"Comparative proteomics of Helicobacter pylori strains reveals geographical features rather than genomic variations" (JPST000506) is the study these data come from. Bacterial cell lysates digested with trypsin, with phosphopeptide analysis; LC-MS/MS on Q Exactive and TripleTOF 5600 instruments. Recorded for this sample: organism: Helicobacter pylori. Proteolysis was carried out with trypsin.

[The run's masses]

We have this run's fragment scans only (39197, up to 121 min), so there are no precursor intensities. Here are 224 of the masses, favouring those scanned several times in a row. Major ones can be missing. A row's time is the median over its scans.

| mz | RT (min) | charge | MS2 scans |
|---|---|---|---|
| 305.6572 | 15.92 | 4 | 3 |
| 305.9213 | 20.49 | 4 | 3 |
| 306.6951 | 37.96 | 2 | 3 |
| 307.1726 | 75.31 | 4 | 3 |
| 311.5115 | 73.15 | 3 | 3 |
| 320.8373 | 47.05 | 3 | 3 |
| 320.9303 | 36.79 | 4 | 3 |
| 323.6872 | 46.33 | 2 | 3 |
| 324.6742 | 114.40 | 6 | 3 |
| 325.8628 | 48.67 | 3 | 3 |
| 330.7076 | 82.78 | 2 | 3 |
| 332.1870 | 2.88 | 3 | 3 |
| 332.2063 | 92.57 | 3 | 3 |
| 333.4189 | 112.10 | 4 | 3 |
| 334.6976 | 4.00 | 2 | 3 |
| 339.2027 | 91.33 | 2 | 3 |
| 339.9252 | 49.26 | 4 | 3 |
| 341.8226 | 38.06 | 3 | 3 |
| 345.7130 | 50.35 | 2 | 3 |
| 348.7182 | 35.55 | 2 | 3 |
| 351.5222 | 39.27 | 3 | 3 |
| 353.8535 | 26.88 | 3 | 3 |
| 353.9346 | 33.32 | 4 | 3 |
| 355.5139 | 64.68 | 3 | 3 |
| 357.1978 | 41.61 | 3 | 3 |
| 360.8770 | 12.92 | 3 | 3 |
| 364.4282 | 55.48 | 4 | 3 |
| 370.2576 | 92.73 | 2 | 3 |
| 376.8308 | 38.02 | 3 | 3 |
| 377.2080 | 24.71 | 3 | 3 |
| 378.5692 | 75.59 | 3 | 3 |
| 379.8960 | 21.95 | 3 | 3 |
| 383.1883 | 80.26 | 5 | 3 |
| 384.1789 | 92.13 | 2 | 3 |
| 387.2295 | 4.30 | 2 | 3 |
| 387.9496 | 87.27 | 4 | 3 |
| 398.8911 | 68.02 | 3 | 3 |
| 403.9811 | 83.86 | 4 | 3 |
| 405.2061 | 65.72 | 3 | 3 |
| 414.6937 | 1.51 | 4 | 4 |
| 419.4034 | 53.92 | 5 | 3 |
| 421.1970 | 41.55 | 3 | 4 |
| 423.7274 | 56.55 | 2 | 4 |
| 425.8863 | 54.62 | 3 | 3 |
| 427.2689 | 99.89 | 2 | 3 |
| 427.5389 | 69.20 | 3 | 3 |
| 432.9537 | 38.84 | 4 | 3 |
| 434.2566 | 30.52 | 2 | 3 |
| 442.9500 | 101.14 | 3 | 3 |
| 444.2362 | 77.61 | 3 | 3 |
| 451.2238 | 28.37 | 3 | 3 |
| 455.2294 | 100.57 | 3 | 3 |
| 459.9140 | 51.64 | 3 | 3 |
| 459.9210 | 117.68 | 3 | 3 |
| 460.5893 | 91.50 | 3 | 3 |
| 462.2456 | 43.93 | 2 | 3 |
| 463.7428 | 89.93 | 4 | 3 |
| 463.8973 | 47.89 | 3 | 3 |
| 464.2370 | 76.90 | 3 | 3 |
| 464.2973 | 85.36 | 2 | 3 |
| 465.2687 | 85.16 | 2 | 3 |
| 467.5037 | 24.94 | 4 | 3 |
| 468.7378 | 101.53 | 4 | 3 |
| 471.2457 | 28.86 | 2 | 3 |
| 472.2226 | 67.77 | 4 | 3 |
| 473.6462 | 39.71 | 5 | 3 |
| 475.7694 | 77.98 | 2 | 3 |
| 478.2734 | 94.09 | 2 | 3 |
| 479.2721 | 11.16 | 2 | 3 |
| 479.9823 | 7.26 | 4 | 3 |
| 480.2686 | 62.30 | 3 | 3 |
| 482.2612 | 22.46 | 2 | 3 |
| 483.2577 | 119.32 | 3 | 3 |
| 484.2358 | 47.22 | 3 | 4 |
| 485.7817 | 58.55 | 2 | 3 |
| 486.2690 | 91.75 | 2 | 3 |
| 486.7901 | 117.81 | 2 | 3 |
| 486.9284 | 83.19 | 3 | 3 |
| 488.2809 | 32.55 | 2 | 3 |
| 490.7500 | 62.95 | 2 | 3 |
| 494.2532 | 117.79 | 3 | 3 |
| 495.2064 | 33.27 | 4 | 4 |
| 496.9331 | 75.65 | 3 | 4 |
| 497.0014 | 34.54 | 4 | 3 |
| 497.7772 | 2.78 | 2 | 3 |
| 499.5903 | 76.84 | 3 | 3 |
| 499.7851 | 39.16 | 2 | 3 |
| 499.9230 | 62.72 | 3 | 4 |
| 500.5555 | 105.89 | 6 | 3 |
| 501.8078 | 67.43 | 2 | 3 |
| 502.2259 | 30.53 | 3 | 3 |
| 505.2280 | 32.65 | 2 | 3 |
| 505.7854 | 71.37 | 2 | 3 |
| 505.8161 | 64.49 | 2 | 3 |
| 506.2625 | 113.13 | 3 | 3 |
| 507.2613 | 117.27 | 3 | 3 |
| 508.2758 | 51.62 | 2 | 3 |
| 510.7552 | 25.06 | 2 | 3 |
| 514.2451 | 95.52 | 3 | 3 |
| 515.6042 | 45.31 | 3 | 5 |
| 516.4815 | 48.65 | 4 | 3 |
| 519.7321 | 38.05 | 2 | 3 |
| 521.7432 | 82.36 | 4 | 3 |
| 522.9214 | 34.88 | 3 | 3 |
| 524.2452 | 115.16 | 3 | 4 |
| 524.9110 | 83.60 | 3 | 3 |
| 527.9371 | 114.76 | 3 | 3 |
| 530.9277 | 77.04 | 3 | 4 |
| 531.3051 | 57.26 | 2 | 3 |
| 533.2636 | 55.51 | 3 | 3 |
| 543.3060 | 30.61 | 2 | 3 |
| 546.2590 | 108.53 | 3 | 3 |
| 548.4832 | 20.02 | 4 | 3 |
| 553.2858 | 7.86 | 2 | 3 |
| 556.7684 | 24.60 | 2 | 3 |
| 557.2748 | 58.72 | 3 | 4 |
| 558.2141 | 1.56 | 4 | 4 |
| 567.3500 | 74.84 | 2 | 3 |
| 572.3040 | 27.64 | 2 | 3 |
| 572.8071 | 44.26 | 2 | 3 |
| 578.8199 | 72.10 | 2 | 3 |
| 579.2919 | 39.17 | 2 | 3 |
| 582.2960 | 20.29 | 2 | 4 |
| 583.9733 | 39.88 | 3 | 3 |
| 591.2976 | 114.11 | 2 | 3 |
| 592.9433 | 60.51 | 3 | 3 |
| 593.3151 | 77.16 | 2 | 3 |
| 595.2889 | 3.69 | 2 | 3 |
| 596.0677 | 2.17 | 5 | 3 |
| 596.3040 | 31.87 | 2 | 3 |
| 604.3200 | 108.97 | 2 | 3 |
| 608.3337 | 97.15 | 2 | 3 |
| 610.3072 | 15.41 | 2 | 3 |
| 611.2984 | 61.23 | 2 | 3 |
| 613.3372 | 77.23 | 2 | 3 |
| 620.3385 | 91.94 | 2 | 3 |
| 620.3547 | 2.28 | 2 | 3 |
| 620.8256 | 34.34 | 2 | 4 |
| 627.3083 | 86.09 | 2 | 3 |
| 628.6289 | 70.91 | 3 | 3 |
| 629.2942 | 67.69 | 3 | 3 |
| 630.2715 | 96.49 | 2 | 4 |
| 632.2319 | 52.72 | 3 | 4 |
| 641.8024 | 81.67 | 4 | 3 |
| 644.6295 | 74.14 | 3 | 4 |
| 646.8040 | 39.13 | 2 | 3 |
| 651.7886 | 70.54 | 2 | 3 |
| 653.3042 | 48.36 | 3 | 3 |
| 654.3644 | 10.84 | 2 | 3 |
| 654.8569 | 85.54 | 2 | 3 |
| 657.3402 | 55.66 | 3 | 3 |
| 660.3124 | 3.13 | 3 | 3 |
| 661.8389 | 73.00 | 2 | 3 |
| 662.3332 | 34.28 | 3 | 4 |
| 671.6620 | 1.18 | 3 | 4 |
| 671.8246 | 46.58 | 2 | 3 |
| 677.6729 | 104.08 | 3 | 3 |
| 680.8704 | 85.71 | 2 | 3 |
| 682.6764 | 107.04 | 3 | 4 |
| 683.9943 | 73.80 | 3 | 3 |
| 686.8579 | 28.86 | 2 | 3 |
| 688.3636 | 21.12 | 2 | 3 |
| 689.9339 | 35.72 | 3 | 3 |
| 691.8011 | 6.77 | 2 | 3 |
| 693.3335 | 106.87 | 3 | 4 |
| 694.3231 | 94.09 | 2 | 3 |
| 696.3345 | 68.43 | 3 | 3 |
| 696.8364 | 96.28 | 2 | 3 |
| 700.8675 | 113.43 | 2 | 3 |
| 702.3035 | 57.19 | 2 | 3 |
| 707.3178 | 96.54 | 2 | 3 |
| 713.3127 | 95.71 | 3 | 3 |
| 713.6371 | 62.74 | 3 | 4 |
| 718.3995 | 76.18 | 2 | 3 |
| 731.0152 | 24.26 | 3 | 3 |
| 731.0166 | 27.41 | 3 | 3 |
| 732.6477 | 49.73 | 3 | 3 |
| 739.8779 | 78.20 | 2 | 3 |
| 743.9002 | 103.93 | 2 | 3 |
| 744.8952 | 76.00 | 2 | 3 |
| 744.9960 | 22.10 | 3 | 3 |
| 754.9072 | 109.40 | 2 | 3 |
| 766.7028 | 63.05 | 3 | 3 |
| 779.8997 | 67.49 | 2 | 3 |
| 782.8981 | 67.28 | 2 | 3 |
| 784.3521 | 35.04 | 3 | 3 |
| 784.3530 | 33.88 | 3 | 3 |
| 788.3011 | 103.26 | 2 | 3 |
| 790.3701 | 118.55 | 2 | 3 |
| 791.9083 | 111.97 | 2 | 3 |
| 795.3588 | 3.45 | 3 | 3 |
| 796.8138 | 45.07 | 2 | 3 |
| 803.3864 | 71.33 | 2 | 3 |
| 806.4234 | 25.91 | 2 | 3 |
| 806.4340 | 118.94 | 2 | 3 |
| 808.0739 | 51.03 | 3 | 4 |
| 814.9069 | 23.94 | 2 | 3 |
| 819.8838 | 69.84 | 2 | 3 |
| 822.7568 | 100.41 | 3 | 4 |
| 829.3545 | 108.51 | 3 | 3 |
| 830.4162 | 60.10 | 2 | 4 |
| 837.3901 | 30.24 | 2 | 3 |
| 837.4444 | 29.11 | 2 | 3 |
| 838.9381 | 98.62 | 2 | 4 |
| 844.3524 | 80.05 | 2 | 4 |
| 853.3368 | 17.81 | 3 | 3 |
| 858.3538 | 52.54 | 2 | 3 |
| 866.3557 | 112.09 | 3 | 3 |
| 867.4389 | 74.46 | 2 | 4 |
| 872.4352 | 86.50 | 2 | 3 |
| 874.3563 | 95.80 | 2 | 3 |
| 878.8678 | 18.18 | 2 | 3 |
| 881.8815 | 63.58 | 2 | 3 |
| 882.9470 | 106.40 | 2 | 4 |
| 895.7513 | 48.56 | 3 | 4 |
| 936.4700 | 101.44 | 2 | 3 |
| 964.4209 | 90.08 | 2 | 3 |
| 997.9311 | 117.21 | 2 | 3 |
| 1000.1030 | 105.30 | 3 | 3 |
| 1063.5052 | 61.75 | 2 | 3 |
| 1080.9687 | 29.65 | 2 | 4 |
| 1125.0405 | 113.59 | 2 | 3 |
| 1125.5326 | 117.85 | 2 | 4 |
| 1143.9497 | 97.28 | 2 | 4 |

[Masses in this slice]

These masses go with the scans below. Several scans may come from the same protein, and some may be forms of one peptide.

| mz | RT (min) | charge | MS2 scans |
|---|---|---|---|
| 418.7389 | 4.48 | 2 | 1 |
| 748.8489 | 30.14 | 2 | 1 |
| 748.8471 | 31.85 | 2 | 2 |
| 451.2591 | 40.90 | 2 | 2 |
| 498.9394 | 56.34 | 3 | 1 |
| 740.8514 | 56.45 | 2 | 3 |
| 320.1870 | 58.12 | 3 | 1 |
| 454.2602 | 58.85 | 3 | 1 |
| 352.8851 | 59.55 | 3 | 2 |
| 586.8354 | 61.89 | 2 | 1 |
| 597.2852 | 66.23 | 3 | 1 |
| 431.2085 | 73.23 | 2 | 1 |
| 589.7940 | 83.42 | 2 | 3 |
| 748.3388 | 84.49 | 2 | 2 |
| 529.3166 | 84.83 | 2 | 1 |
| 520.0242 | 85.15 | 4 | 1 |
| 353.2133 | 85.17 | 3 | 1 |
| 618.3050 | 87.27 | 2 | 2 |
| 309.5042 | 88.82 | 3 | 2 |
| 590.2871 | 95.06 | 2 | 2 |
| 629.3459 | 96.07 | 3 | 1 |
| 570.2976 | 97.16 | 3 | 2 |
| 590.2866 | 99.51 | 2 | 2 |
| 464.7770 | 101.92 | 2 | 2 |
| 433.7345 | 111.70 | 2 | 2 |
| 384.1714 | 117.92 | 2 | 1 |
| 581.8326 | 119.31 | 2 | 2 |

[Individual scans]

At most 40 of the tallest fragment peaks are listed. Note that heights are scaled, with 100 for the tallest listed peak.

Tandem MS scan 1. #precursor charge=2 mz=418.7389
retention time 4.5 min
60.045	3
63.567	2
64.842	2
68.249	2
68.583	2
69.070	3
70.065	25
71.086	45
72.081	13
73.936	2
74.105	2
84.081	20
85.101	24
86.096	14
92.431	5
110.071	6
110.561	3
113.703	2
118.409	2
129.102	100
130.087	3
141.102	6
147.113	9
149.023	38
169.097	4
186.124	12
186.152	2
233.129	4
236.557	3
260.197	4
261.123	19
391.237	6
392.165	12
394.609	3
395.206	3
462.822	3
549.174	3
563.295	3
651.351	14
Annotation: imm(P) 70.065; imm(K-NH3) 84.081; imm(L/I) 86.096; y1-H2O 129.102; y1-NH3 130.087; y1 147.113; b2-NH3 169.097; b2 186.124; y2 260.197; y3 391.237; int(PYM) 392.165; y5 651.351
Rank 1: GKPYMLK (strong)
Source protein: Acetyl-coenzyme A synthetase (acsA, O25686)

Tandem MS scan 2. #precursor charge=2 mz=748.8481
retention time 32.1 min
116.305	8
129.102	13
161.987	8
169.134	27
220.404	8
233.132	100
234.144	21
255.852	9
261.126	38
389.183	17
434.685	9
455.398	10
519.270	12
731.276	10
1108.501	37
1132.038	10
Annotation: y1-H2O 129.102; a2 233.132; y2 234.144; b2 261.126; b3 389.183; y5 519.270; y11 1108.501
Rank 1: M[Oxidation]LQTGDNTTGLDSK (strong)
Source protein: Uncharacterized protein (Q9R7I2)

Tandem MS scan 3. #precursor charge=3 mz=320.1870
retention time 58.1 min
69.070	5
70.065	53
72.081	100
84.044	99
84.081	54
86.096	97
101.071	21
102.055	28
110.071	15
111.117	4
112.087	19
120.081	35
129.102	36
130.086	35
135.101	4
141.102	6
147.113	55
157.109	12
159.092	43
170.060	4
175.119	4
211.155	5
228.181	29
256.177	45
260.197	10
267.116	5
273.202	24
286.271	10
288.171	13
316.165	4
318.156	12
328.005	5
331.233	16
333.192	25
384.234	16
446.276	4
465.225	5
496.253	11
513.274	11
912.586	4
Annotation: imm(V) 72.081; imm(E-H2O) 84.044; imm(K-NH3) 84.081; imm(L/I) 86.096; imm(Q) 101.071; imm(E) 102.055; imm(R-NH3) 112.087; b2-NH3++ 120.081; y1-H2O 129.102; y1-NH3 130.086; y1 147.113; imm(W) 159.092; a2 228.181; b2 256.177; y2-NH3 316.165; y2 333.192; b3 384.234; y3 446.276; b4-NH3 496.253; b4 513.274
Rank 1: RVQELWK (very strong)
Source protein: GTP cyclohydrolase 1 (folE, P56462)

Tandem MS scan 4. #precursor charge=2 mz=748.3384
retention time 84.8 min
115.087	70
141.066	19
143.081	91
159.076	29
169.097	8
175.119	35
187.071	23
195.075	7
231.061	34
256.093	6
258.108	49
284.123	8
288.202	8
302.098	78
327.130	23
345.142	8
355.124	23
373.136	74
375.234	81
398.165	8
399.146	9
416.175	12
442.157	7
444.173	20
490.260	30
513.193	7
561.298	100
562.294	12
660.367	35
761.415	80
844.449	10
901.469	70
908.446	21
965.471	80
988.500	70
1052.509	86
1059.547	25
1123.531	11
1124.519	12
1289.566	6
Annotation: a2 115.087; int(AS-H2O) 141.066; b2 143.081; int(AS) 159.076; y1 175.119; int(AD) 187.071; int(DD) 231.061; b3 258.108; y2 288.202; int(ADD) 302.098; a4 345.142; b4-H2O 355.124; b4 373.136; y3 375.234; a5 416.175; b5 444.173; y4 490.260; b6-H2O 513.193; y5 561.298; y6 660.367; y7 761.415; y8-CH4SO 844.449; y9-CH4SO 901.469; y8 908.446; y9 965.471; y10-CH4SO 988.500; y10 1052.509; y11-CH4SO 1059.547; y11 1123.531
Rank 1: AADDASGM[Oxidation]TVADSLR (very strong)
Source protein: Flagellin A (flaA, P0A0S1)

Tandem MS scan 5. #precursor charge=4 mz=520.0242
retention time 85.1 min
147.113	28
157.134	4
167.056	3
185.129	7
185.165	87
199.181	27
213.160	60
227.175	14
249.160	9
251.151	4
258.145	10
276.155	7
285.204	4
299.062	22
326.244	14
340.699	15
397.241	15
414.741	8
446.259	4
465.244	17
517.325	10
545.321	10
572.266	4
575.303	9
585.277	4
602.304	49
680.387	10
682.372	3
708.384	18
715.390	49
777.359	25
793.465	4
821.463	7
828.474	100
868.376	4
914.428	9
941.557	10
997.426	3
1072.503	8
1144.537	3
Annotation: y1 147.113; y2-H2O 258.145; y2 276.155; b2 285.204; y4 446.259; a4 517.325; b4 545.321; y11++ 572.266; y5 575.303; a5 680.387; b5 708.384; y7 777.359; b6 821.463; y8 914.428; y10 1072.503
Rank 1: RKPYYIIASAHSDEGLEK (very strong)
Source protein: Potassium channel protein (EGV97_02945, A0A1V3A3V3)

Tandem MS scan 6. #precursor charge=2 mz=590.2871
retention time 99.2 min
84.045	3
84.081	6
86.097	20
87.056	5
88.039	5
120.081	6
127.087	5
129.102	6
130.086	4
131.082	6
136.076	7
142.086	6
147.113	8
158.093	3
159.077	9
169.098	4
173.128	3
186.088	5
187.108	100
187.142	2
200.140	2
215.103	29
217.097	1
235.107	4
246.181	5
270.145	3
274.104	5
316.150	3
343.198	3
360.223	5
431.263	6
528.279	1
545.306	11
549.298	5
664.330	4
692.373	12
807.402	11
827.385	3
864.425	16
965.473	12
Annotation: imm(K-NH3) 84.081; imm(N) 87.056; a1 88.039; imm(F) 120.081; y1-H2O 129.102; y1-NH3 130.086; int(TG-CO) 131.082; y1 147.113; int(NA-CO) 158.093; int(TG) 159.077; int(NA) 186.088; a2 187.108; b2 215.103; y2 246.181; int(TGN[Deamidated]) 274.104; b3 316.150; y3-NH3 343.198; y3 360.223; y4 431.263; y5-NH3 528.279; y5 545.306; y6 692.373; y7 807.402; y8 864.425; y9 965.473
Rank 1: DVTGN[Deamidated]FNANVK (very strong)
Source protein: Flagellin A (flaA, P0A0S1)

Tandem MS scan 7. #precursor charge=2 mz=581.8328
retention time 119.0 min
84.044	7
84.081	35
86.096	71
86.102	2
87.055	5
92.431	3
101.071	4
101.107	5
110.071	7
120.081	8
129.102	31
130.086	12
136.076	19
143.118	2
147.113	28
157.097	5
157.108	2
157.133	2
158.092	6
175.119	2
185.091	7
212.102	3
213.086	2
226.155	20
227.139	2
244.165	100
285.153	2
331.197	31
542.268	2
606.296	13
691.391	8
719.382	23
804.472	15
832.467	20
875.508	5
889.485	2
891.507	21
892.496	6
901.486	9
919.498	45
Annotation: imm(Q-NH3) 84.044; imm(K-NH3) 84.081; imm(L/I) 86.096; imm(Q) 101.071; imm(K) 101.107; imm(F) 120.081; y1-H2O 129.102; y1-NH3 130.086; y1 147.113; int(SP-CO) 157.097; int(SP) 185.091; y2-H2O 226.155; y2-NH3 227.139; y2 244.165; y3 331.197; b5 606.296; a6 691.391; b6 719.382; a7 804.472; b7 832.467; a8 891.507; b8-H2O 901.486; b8 919.498
Rank 1: RSFSQLLSPK (very strong)
Source protein: Quinone-reactive Ni/Fe hydrogenase cytochrome subunit (hydC, A0A2A6SXR0)

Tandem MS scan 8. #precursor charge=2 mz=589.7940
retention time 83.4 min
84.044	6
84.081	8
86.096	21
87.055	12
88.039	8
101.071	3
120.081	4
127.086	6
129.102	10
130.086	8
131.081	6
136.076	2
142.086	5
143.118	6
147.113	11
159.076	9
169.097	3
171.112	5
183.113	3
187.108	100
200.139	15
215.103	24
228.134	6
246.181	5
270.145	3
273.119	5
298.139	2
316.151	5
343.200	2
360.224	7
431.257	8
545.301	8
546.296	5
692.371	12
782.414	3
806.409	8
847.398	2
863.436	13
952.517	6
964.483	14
Against scan 6, this peptide measures about 0.99 Da lighter. Shared peaks include scan 6's b2, b3, y1, y2, y3, y4, y5 and y6. Moved by the same mass: scan 6's y7 to 806.409, y8 to 863.436, y9 to 964.483.
Annotation: imm(K-NH3) 84.081; imm(N) 87.055; a1 88.039; imm(F) 120.081; y1-H2O 129.102; y1-NH3 130.086; int(TG-CO) 131.081; y1 147.113; int(TG) 159.076; a2 187.108; b2 215.103; y2 246.181; int(TGN) 273.119; b3-H2O 298.139; b3 316.151; y3-NH3 343.200; y3 360.224; y4 431.257; y5 545.301; y6 692.371; y7 806.409; y8 863.436; y9 964.483
Rank 1: DVTGNFNANVK (very strong)
Source protein: Flagellin A (flaA, P0A0S1)

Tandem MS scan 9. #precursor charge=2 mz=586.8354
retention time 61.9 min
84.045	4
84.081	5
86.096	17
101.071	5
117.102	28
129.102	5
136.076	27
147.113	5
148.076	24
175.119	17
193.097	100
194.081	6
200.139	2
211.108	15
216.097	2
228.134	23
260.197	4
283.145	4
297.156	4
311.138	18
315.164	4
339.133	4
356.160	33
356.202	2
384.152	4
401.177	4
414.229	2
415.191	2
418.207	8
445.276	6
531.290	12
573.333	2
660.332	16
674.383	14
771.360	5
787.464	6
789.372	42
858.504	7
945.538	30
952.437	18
Annotation: imm(Q-NH3) 84.045; imm(K-NH3) 84.081; imm(L/I) 86.096; imm(Q) 101.071; y1-H2O 129.102; y1 147.113; a2 200.139; b2-NH3 211.108; b2 228.134; y2 260.197; b3-H2O 297.156; b3 315.164; int(TQNA) 415.191; y4 445.276; y5 573.333; y6 674.383; y7 787.464; y8 858.504; y9 945.538
Rank 1: VQSALTQNALK (very strong)
Source protein: Flagellin A (flaA, P0A0S1)

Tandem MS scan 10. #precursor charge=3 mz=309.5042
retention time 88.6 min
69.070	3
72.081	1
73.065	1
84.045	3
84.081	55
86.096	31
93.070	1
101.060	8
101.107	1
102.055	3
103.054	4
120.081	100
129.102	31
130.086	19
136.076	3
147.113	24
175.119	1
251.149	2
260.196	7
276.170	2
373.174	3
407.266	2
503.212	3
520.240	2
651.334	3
Annotation: imm(E-H2O) 84.045; imm(K-NH3) 84.081; imm(L/I) 86.096; imm(K) 101.107; imm(E) 102.055; imm(F) 120.081; y1-H2O 129.102; y1-NH3 130.086; y1 147.113; y2 260.196; b2 276.170; int(KED) 373.174; y3 407.266; b4-NH3 503.212; b4 520.240; y5 651.334
Rank 1: FKEDFIK (strong); or FKEDFLK (very weak)
These differ only by I and L, which have the same mass.
Source protein: Superoxide dismutase [Fe] (sodB, P43312)

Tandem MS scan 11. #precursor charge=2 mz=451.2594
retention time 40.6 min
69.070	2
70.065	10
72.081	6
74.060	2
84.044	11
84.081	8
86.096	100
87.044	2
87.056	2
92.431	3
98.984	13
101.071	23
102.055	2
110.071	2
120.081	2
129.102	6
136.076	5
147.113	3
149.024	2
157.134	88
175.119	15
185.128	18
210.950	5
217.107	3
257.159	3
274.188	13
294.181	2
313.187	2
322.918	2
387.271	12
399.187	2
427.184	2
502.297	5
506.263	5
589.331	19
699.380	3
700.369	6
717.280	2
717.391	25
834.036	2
Annotation: imm(V) 72.081; imm(Q-NH3) 84.044; imm(L/I) 86.096; imm(Q) 101.071; a2 157.134; y1 175.119; b2 185.128; y2-NH3 257.159; y2 274.188; b3 313.187; y3 387.271; y4 502.297; y5 589.331; y6-H2O 699.380; y6-NH3 700.369; y6 717.391
Rank 1: AIQSDIVR (very strong)
Source protein: Flagellin A (flaA, P0A0S1)

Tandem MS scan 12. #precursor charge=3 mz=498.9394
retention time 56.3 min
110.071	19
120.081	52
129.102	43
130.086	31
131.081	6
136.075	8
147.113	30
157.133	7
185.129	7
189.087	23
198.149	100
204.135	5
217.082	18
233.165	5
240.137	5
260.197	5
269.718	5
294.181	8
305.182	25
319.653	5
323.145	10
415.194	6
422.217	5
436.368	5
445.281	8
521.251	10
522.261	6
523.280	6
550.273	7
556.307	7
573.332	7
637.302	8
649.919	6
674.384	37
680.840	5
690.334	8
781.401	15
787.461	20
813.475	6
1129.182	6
Compared with scan 9, this peptide measures about 322.14 Da heavier. Shared peaks include that scan's y1, y2, y4, y5, y6 and y7. Shifted by that mass: scan 9's b2 to 550.273 (b5 here), b3 to 637.302 (b6 here).
Annotation: imm(H) 110.071; y1-H2O 129.102; y1-NH3 130.086; y1 147.113; y2 260.197; b3 323.145; int(TQNA) 415.194; b4 422.217; y4 445.281; b5 550.273; y5-NH3 556.307; y5 573.332; b6 637.302; y6 674.384; b7-H2O 690.334; y7 787.461
Rank 1: NAHVQSALTQNALK (very strong)
Source protein: Flagellin A (flaA, P0A0S1)

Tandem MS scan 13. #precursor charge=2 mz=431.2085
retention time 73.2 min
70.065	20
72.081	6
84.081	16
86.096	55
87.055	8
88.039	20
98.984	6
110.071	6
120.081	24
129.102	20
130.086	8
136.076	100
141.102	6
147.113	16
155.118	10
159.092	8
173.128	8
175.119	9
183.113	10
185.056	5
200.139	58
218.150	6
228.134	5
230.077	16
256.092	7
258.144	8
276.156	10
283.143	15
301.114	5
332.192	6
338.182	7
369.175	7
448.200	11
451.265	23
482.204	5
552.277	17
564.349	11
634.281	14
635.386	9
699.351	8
Annotation: imm(K-NH3) 84.081; imm(L/I) 86.096; a1 87.055; imm(D) 88.039; y1-H2O 129.102; y1-NH3 130.086; y1 147.113; imm(W) 159.092; a2 200.139; b2 228.134; y2-H2O 258.144; y2 276.156; y4 448.200; y5 634.281
Rank 1: NIWGDEK (strong)
Source protein: Acetyl-coenzyme A synthetase (acsA, O25686)

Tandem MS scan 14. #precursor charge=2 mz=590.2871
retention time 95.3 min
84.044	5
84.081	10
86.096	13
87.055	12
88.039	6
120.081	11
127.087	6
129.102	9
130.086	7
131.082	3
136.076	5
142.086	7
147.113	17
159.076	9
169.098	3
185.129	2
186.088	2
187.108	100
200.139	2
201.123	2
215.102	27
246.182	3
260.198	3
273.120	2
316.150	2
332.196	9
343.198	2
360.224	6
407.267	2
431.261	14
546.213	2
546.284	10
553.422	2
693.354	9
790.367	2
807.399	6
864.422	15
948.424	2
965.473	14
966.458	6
Same precursor as scan 6, but 4 min earlier. A modification may sit on another residue here, which would move the fragments between the two sites. The peaks in common include that scan's b3, y1, y2, y3, y4, y7, y8 and y9.
Annotation: imm(K-NH3) 84.081; imm(N) 87.055; a1 88.039; imm(F) 120.081; y1-H2O 129.102; y1-NH3 130.086; int(TG-CO) 131.082; y1 147.113; int(TG) 159.076; int(AN) 186.088; a2 187.108; int(VT) 201.123; b2 215.102; y2 246.182; int(TGN) 273.120; b3 316.150; y3-NH3 343.198; y3 360.224; y4 431.261; y5 546.284; y6 693.354; y7-NH3 790.367; y7 807.399; y8 864.422; y9 965.473
Rank 1: DVTGNFN[Deamidated]ANVK (very strong)
Source protein: Flagellin A (flaA, P0A0S1)

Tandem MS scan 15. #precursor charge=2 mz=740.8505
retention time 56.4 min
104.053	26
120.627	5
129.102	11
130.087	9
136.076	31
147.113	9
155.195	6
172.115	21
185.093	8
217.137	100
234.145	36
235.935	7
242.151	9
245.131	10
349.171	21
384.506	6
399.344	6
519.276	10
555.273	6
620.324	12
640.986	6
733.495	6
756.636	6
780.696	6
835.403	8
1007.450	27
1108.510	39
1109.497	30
Relative to scan 2, the neutral mass is about 16.00 Da lighter. Recurring here: that scan's y2, y5 and y11. Shifted by that mass: scan 2's b2 to 245.131.
Annotation: imm(M) 104.053; y1-H2O 129.102; y1-NH3 130.087; y1 147.113; a2 217.137; y2 234.145; int(LQ) 242.151; b2 245.131; y3 349.171; y5 519.276; y6 620.324; y11 1108.510
Rank 1: MLQTGDNTTGLDSK (very strong)
Source protein: Uncharacterized protein (Q9R7I2)

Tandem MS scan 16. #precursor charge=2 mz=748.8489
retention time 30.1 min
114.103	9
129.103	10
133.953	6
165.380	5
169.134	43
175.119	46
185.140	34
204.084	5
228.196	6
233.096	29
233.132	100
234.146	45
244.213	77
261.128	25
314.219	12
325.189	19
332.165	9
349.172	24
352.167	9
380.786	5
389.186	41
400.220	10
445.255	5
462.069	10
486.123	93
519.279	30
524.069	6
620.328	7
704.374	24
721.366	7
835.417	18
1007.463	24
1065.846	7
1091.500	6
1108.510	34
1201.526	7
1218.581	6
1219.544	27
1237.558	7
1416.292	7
The same precursor as scan 2, but 2 min earlier. Recurring here: scan 2's b2, b3, y2, y5 and y11.
Annotation: y1-H2O 129.103; a2 233.132; y2 234.146; b2 261.128; b3-CH4SO 325.189; y3 349.172; b3 389.186; int(LQTG) 400.220; y5 519.279; y6 620.328; y7 721.366; y8 835.417; y10 1007.463; y11-NH3 1091.500; y11 1108.510; y12-H2O 1218.581; y12-NH3 1219.544
Rank 1: M[Oxidation]LQTGDNTTGLDSK (very strong)
Source protein: Uncharacterized protein (Q9R7I2)

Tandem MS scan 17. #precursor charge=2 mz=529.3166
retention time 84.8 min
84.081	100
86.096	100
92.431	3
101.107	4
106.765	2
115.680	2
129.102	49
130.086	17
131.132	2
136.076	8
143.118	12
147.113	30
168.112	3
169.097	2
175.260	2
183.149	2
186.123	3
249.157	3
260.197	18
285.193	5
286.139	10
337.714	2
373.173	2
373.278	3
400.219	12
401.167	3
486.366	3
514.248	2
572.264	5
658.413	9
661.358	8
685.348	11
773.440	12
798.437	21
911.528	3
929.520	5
Annotation: imm(K-NH3) 84.081; imm(L/I) 86.096; a1 101.107; y1-H2O 129.102; y1-NH3 130.086; y1 147.113; b2-H2O 168.112; b2-NH3 169.097; b2 186.123; y2 260.197; b3 285.193; int(GDL) 286.139; y3 373.278; b4 400.219; int(N[Deamidated]GDL) 401.167; y4 486.366; b6 572.264; y6 658.413; b7 685.348; y7 773.440; b8 798.437; b9 911.528; y9 929.520
Rank 1: KGVN[Deamidated]GDLIIK (very strong)
Source protein: S-ribosylhomocysteine lyase (luxS, Q0PRV1)

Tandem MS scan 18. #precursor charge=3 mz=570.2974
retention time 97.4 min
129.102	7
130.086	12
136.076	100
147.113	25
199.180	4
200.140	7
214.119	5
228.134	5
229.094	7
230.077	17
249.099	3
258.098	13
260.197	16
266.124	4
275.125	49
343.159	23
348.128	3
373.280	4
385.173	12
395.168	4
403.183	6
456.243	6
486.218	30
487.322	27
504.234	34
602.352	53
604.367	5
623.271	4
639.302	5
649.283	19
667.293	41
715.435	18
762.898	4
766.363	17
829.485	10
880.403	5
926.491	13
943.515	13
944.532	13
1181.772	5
Annotation: y1-H2O 129.102; y1-NH3 130.086; imm(Y) 136.076; y1 147.113; int(NL-CO) 200.140; int(NL) 228.134; int(NN) 229.094; int(DN) 230.077; y2 260.197; int(HQ) 266.124; b2 275.125; int(DNL) 343.159; y3 373.280; b3-H2O 385.173; b3 403.183; b4-H2O 486.218; y4 487.322; b4 504.234; a5 639.302; b5-H2O 649.283; b5 667.293; b6 766.363; y8-NH3 926.491; y8 943.515
Rank 1: HHQTYVDNLNNLIK (strong)
Source protein: Superoxide dismutase [Fe] (sodB, P43312) (or a close relative)

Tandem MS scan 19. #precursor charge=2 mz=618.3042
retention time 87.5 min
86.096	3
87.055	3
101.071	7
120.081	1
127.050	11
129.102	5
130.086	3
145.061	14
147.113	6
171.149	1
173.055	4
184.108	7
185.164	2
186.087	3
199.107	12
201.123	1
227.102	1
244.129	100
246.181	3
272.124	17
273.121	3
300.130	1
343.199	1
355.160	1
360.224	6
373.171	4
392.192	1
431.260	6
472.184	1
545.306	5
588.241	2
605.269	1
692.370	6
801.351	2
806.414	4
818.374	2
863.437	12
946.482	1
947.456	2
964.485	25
Compared with scan 8, this peptide measures about 57.02 Da heavier. Recurring here: scan 8's y2, y3, y4, y5, y6, y7, y8 and y9. Moved by the same mass: that scan's b2 to 272.124, b3 to 373.171.
Annotation: imm(N) 87.055; imm(F) 120.081; y1-H2O 129.102; y1-NH3 130.086; a1 145.061; y1 147.113; b1 173.055; int(NA) 186.087; int(VT) 201.123; a2 244.129; y2 246.181; b2 272.124; int(TGN) 273.121; int(NAN) 300.130; y3-NH3 343.199; b3-H2O 355.160; y3 360.224; b3 373.171; y4 431.260; y5 545.306; y6 692.370; y7 806.414; y8 863.437; y9-H2O 946.482; y9-NH3 947.456; y9 964.485
Rank 1: [Carbamidomethyl]-DVTGNFNANVK (moderate); or D[Carbamidomethyl]VTGNFNANVK (very weak)
The doubt is over which residue is modified.
Source protein: Flagellin A (flaA, P0A0S1)

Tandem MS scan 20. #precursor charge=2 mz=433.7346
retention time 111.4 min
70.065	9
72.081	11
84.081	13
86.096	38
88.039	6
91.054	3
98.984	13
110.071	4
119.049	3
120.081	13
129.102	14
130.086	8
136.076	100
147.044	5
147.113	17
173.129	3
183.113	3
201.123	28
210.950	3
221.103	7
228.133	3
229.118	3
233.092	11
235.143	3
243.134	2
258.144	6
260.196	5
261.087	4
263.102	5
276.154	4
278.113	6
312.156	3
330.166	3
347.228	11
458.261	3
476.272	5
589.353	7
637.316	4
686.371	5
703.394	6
Annotation: imm(K-NH3) 84.081; imm(L/I) 86.096; y1-H2O 129.102; y1-NH3 130.086; imm(Y) 136.076; y1 147.113; int(SL-CO) 173.129; int(SL-H2O) 183.113; int(SL) 201.123; int(NL) 228.133; int(LE) 243.134; y2 260.196; b2-NH3 261.087; b2 278.113; int(LES-H2O) 312.156; int(LES) 330.166; y3 347.228; y4-H2O 458.261; y4 476.272; y5 589.353; y6-NH3 686.371; y6 703.394
Rank 1: YNLESLK (very strong)
Source protein: Acetyl-coenzyme A synthetase (acsA, O25686)

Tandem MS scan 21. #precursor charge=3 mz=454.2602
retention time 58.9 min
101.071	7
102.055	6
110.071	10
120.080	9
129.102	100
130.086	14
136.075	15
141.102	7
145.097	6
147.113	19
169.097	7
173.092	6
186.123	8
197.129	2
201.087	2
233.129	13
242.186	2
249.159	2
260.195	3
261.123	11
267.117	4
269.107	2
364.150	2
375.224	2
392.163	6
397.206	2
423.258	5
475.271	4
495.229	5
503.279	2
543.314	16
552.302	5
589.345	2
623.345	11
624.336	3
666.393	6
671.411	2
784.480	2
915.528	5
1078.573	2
Relative to scan 1, this peptide measures about 524.30 Da heavier. Recurring here: scan 1's b2 and y1. Moved by the same mass: that scan's y2 to 784.480 (y7 here).
Annotation: y1-H2O 129.102; y1-NH3 130.086; imm(Y) 136.075; y1 147.113; b2-NH3 169.097; b2 186.123; y3 375.224; int(PYM) 392.163; int(PALD) 397.206; y5 543.314; y6 671.411; y7 784.480; b8 915.528
Rank 1: GKPYMLKPALDK (very strong)
Source protein: Acetyl-coenzyme A synthetase (acsA, O25686)

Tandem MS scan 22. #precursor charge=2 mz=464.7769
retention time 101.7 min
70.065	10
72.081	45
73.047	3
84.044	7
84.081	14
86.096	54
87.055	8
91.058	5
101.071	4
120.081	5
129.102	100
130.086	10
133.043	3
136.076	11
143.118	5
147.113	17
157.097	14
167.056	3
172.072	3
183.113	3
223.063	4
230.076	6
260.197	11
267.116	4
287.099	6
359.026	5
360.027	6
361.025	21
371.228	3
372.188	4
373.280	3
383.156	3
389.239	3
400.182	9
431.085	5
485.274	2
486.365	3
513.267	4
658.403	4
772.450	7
Compared with scan 17, this peptide measures about 129.08 Da lighter. Shared peaks include that scan's y1, y2, y3 and y4.
Annotation: imm(V) 72.081; imm(K-NH3) 84.081; imm(L/I) 86.096; imm(N) 87.055; a2 129.102; y1-NH3 130.086; y1 147.113; b2 157.097; int(NG) 172.072; y2 260.197; int(NGD) 287.099; y3 373.280; int(NGDL) 400.182; y4 486.365; y7 772.450
Rank 1: GVNGDLIIK (very strong)
Source protein: S-ribosylhomocysteine lyase (luxS, Q0PRV1)

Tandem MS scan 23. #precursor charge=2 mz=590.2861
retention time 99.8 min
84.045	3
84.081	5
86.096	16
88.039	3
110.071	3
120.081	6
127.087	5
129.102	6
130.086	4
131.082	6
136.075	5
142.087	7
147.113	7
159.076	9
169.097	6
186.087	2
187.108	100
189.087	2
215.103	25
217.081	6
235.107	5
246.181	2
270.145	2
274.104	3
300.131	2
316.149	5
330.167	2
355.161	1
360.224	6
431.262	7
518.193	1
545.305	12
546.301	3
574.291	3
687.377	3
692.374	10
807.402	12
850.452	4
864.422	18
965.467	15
Same precursor as scan 6. The peaks in common include scan 6's y2, y3, y4, y5, y6, y7, y8 and y9.
Annotation: imm(K-NH3) 84.081; a1 88.039; imm(F) 120.081; y1-H2O 129.102; y1-NH3 130.086; int(TG-CO) 131.082; y1 147.113; int(TG) 159.076; int(NA) 186.087; a2 187.108; b2 215.103; y2 246.181; int(TGN[Deamidated]) 274.104; int(NAN) 300.131; b3 316.149; b4-H2O 355.161; y3 360.224; y4 431.262; y5 545.305; y6 692.374; y7 807.402; y8 864.422; y9 965.467
Rank 1: DVTGN[Deamidated]FNANVK (very strong)
Source protein: Flagellin A (flaA, P0A0S1)

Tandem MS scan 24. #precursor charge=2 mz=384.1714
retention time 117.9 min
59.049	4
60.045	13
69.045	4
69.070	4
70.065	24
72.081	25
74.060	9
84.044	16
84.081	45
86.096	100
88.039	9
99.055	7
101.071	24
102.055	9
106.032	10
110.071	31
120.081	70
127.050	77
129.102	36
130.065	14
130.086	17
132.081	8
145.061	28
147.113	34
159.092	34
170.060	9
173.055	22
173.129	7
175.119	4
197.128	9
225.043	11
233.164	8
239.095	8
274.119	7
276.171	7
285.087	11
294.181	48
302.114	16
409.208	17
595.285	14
Annotation: -
Rank 1: no reliable match

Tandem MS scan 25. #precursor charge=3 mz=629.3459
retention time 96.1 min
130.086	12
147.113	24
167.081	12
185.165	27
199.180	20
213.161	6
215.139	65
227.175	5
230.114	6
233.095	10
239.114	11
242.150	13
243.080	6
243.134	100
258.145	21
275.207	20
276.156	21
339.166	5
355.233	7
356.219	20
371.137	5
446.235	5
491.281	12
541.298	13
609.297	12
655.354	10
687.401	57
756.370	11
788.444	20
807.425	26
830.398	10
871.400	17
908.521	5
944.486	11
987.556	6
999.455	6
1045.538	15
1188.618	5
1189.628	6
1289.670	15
Annotation: y1-NH3 130.086; y1 147.113; int(II-CO) 199.180; a2 215.139; int(II) 227.175; int(QT) 230.114; int(IQ) 242.150; b2 243.134; y2 275.207; int(IIQ) 355.233; b3 356.219; y4 491.281; int(PVTDK) 541.298; y6 687.401; y7 788.444; y9 987.556; y11 1188.618; y11 13C 1189.628; y12 1289.670
Rank 1: IEIIQTSNAQTPVTDKK (moderate); or IEILQTSNAQTPVTDKK (very weak)
These differ only by I and L, which have the same mass.
Source protein: Superoxide dismutase [Fe] (sodB, P43312)
Likely co-fragmented peptide: EMQDFYNANK/2 at m/z 630.27, with y4 446.235; y5 609.297; y6 756.370; y8 999.455

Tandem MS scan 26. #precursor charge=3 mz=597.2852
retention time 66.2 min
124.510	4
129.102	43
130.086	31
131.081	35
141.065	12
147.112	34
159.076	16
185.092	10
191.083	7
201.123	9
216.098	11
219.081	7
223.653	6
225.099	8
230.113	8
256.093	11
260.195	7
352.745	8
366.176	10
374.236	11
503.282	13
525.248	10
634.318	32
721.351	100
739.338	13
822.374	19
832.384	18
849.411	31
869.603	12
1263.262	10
Annotation: y1-H2O 129.102; y1-NH3 130.086; a2 131.081; b2-H2O 141.065; y1 147.112; b2 159.076; int(SM-CO) 191.083; int(SQ) 216.098; int(SM) 219.081; int(HS) 225.099; int(QT) 230.113; b3-H2O 256.093; y2 260.195; int(DIH) 366.176; y3 374.236; y4 503.282; y5 634.318; y6 721.351; b7 739.338; b15++ 822.374; y7-NH3 832.384; y7 849.411
Rank 1: GTDIHSQTTQSMENIK (very strong)
Source protein: RidA family protein (HG562_04745, A0AAE7P7Z1)

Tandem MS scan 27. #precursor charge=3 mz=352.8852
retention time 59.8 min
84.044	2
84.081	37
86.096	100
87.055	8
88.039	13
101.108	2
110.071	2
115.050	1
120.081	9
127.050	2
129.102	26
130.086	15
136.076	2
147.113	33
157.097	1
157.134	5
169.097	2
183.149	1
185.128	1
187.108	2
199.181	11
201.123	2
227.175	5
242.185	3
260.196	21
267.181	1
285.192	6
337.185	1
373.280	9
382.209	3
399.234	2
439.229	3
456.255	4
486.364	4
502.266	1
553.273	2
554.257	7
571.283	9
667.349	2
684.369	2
Against scan 17, the neutral mass is about 0.98 Da lighter. Recurring here: scan 17's b3, y1, y2, y3 and y4. Moved by the same mass: scan 17's b4 to 399.234, b6 to 571.283, b7 to 684.369.
Annotation: imm(K-NH3) 84.081; imm(L/I) 86.096; imm(N) 87.055; imm(D) 88.039; a1 101.108; y1-H2O 129.102; y1-NH3 130.086; y1 147.113; int(GV) 157.097; b2-NH3 169.097; int(LI-CO) 199.181; int(LI) 227.175; y2-H2O 242.185; y2 260.196; b3-H2O 267.181; b3 285.192; y3 373.280; b4-NH3 382.209; b4 399.234; b5-NH3 439.229; b5 456.255; y4 486.364; b6-H2O 553.273; b6-NH3 554.257; b6 571.283; b7 684.369
Rank 1: KGVNGDLIIK (very strong)
Source protein: S-ribosylhomocysteine lyase (luxS, Q0PRV1)

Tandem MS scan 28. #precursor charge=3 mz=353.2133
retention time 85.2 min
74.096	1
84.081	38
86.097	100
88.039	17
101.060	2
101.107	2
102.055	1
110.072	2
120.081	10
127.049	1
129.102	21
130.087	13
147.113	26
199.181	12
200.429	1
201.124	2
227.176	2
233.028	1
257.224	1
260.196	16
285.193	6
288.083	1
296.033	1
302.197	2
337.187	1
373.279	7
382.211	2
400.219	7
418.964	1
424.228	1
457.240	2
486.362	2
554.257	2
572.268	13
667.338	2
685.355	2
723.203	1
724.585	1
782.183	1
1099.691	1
The same neutral mass as scan 17, in a different charge state and at about the same time. Shared peaks include that scan's b3, b4, b6, b7, y1, y2, y3 and y4.
Annotation: imm(K-NH3) 84.081; imm(L/I) 86.097; imm(D) 88.039; a1 101.107; y1-H2O 129.102; y1-NH3 130.087; y1 147.113; int(LI-CO) 199.181; int(LI) 227.176; y2 260.196; b3 285.193; int(N[Deamidated]GD) 288.083; y3 373.279; b4-H2O 382.211; b4 400.219; b5 457.240; y4 486.362; b6-H2O 554.257; b6 572.268; b7-H2O 667.338; b7 685.355
Rank 1: KGVN[Deamidated]GDLIIK (very strong)
Source protein: S-ribosylhomocysteine lyase (luxS, Q0PRV1)

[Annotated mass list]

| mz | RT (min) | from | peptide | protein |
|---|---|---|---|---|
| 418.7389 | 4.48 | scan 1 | GKPYMLK | acsA |
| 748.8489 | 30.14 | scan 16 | M[Oxidation]LQTGDNTTGLDSK | Uncharacterized protein (Q9R7I2) |
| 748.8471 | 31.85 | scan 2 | M[Oxidation]LQTGDNTTGLDSK | Uncharacterized protein (Q9R7I2) |
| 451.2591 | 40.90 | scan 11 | AIQSDIVR | flaA |
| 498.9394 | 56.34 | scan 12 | NAHVQSALTQNALK | flaA |
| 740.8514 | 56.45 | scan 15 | MLQTGDNTTGLDSK | Uncharacterized protein (Q9R7I2) |
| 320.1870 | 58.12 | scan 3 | RVQELWK | folE |
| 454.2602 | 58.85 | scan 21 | GKPYMLKPALDK | acsA |
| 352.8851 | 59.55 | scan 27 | KGVNGDLIIK | luxS |
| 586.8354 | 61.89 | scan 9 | VQSALTQNALK | flaA |
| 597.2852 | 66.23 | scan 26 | GTDIHSQTTQSMENIK | RidA family protein (A0AAE7P7Z1) |
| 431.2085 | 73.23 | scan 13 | NIWGDEK | acsA |
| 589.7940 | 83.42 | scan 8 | DVTGNFNANVK | flaA |
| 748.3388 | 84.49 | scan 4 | AADDASGM[Oxidation]TVADSLR | flaA |
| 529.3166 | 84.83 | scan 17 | KGVN[Deamidated]GDLIIK | luxS |
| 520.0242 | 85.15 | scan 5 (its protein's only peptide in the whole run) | RKPYYIIASAHSDEGLEK | Potassium channel protein (A0A1V3A3V3) (rests on one peptide) |
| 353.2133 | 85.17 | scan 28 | KGVN[Deamidated]GDLIIK | luxS |
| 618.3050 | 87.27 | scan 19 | [Carbamidomethyl]-DVTGNFNANVK (site uncertain) | flaA |
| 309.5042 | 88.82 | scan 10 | FKEDFIK | sodB |
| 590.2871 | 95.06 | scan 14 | DVTGNFN[Deamidated]ANVK | flaA |
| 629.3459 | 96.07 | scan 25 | IEIIQTSNAQTPVTDKK (I or L uncertain) | sodB |
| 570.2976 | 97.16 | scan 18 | HHQTYVDNLNNLIK | sodB (or a close relative) |
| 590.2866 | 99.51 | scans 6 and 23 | DVTGN[Deamidated]FNANVK | flaA |
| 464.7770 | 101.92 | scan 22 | GVNGDLIIK | luxS |
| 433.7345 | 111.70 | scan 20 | YNLESLK | acsA |
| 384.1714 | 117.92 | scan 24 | unassigned | - |
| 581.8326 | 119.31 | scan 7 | RSFSQLLSPK | hydC |

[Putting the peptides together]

- Scans 1, 13, 20 and 21: 4 peptides of Acetyl-coenzyme A synthetase (acsA, O25686). These scans cover residues 199-210, 381-387 and 482-488 of its 662 residues.
- Scans 4, 6, 8, 9, 11, 12, 14, 19 and 23: 5 peptides of Flagellin A (flaA, P0A0S1). These scans cover residues 13-26, 41-55, 111-118 and 382-392 of its 510 residues.
- Scans 10, 18 and 25: 3 peptides of Superoxide dismutase [Fe] (sodB, P43312). These scans cover residues 30-43, 105-111 and 133-149 of its 213 residues. 1 of the peptides could also come from a close relative.
- Scans 17, 22, 27 and 28: 2 peptides of S-ribosylhomocysteine lyase (luxS, Q0PRV1). These scans cover residues 30-39 of its 155 residues.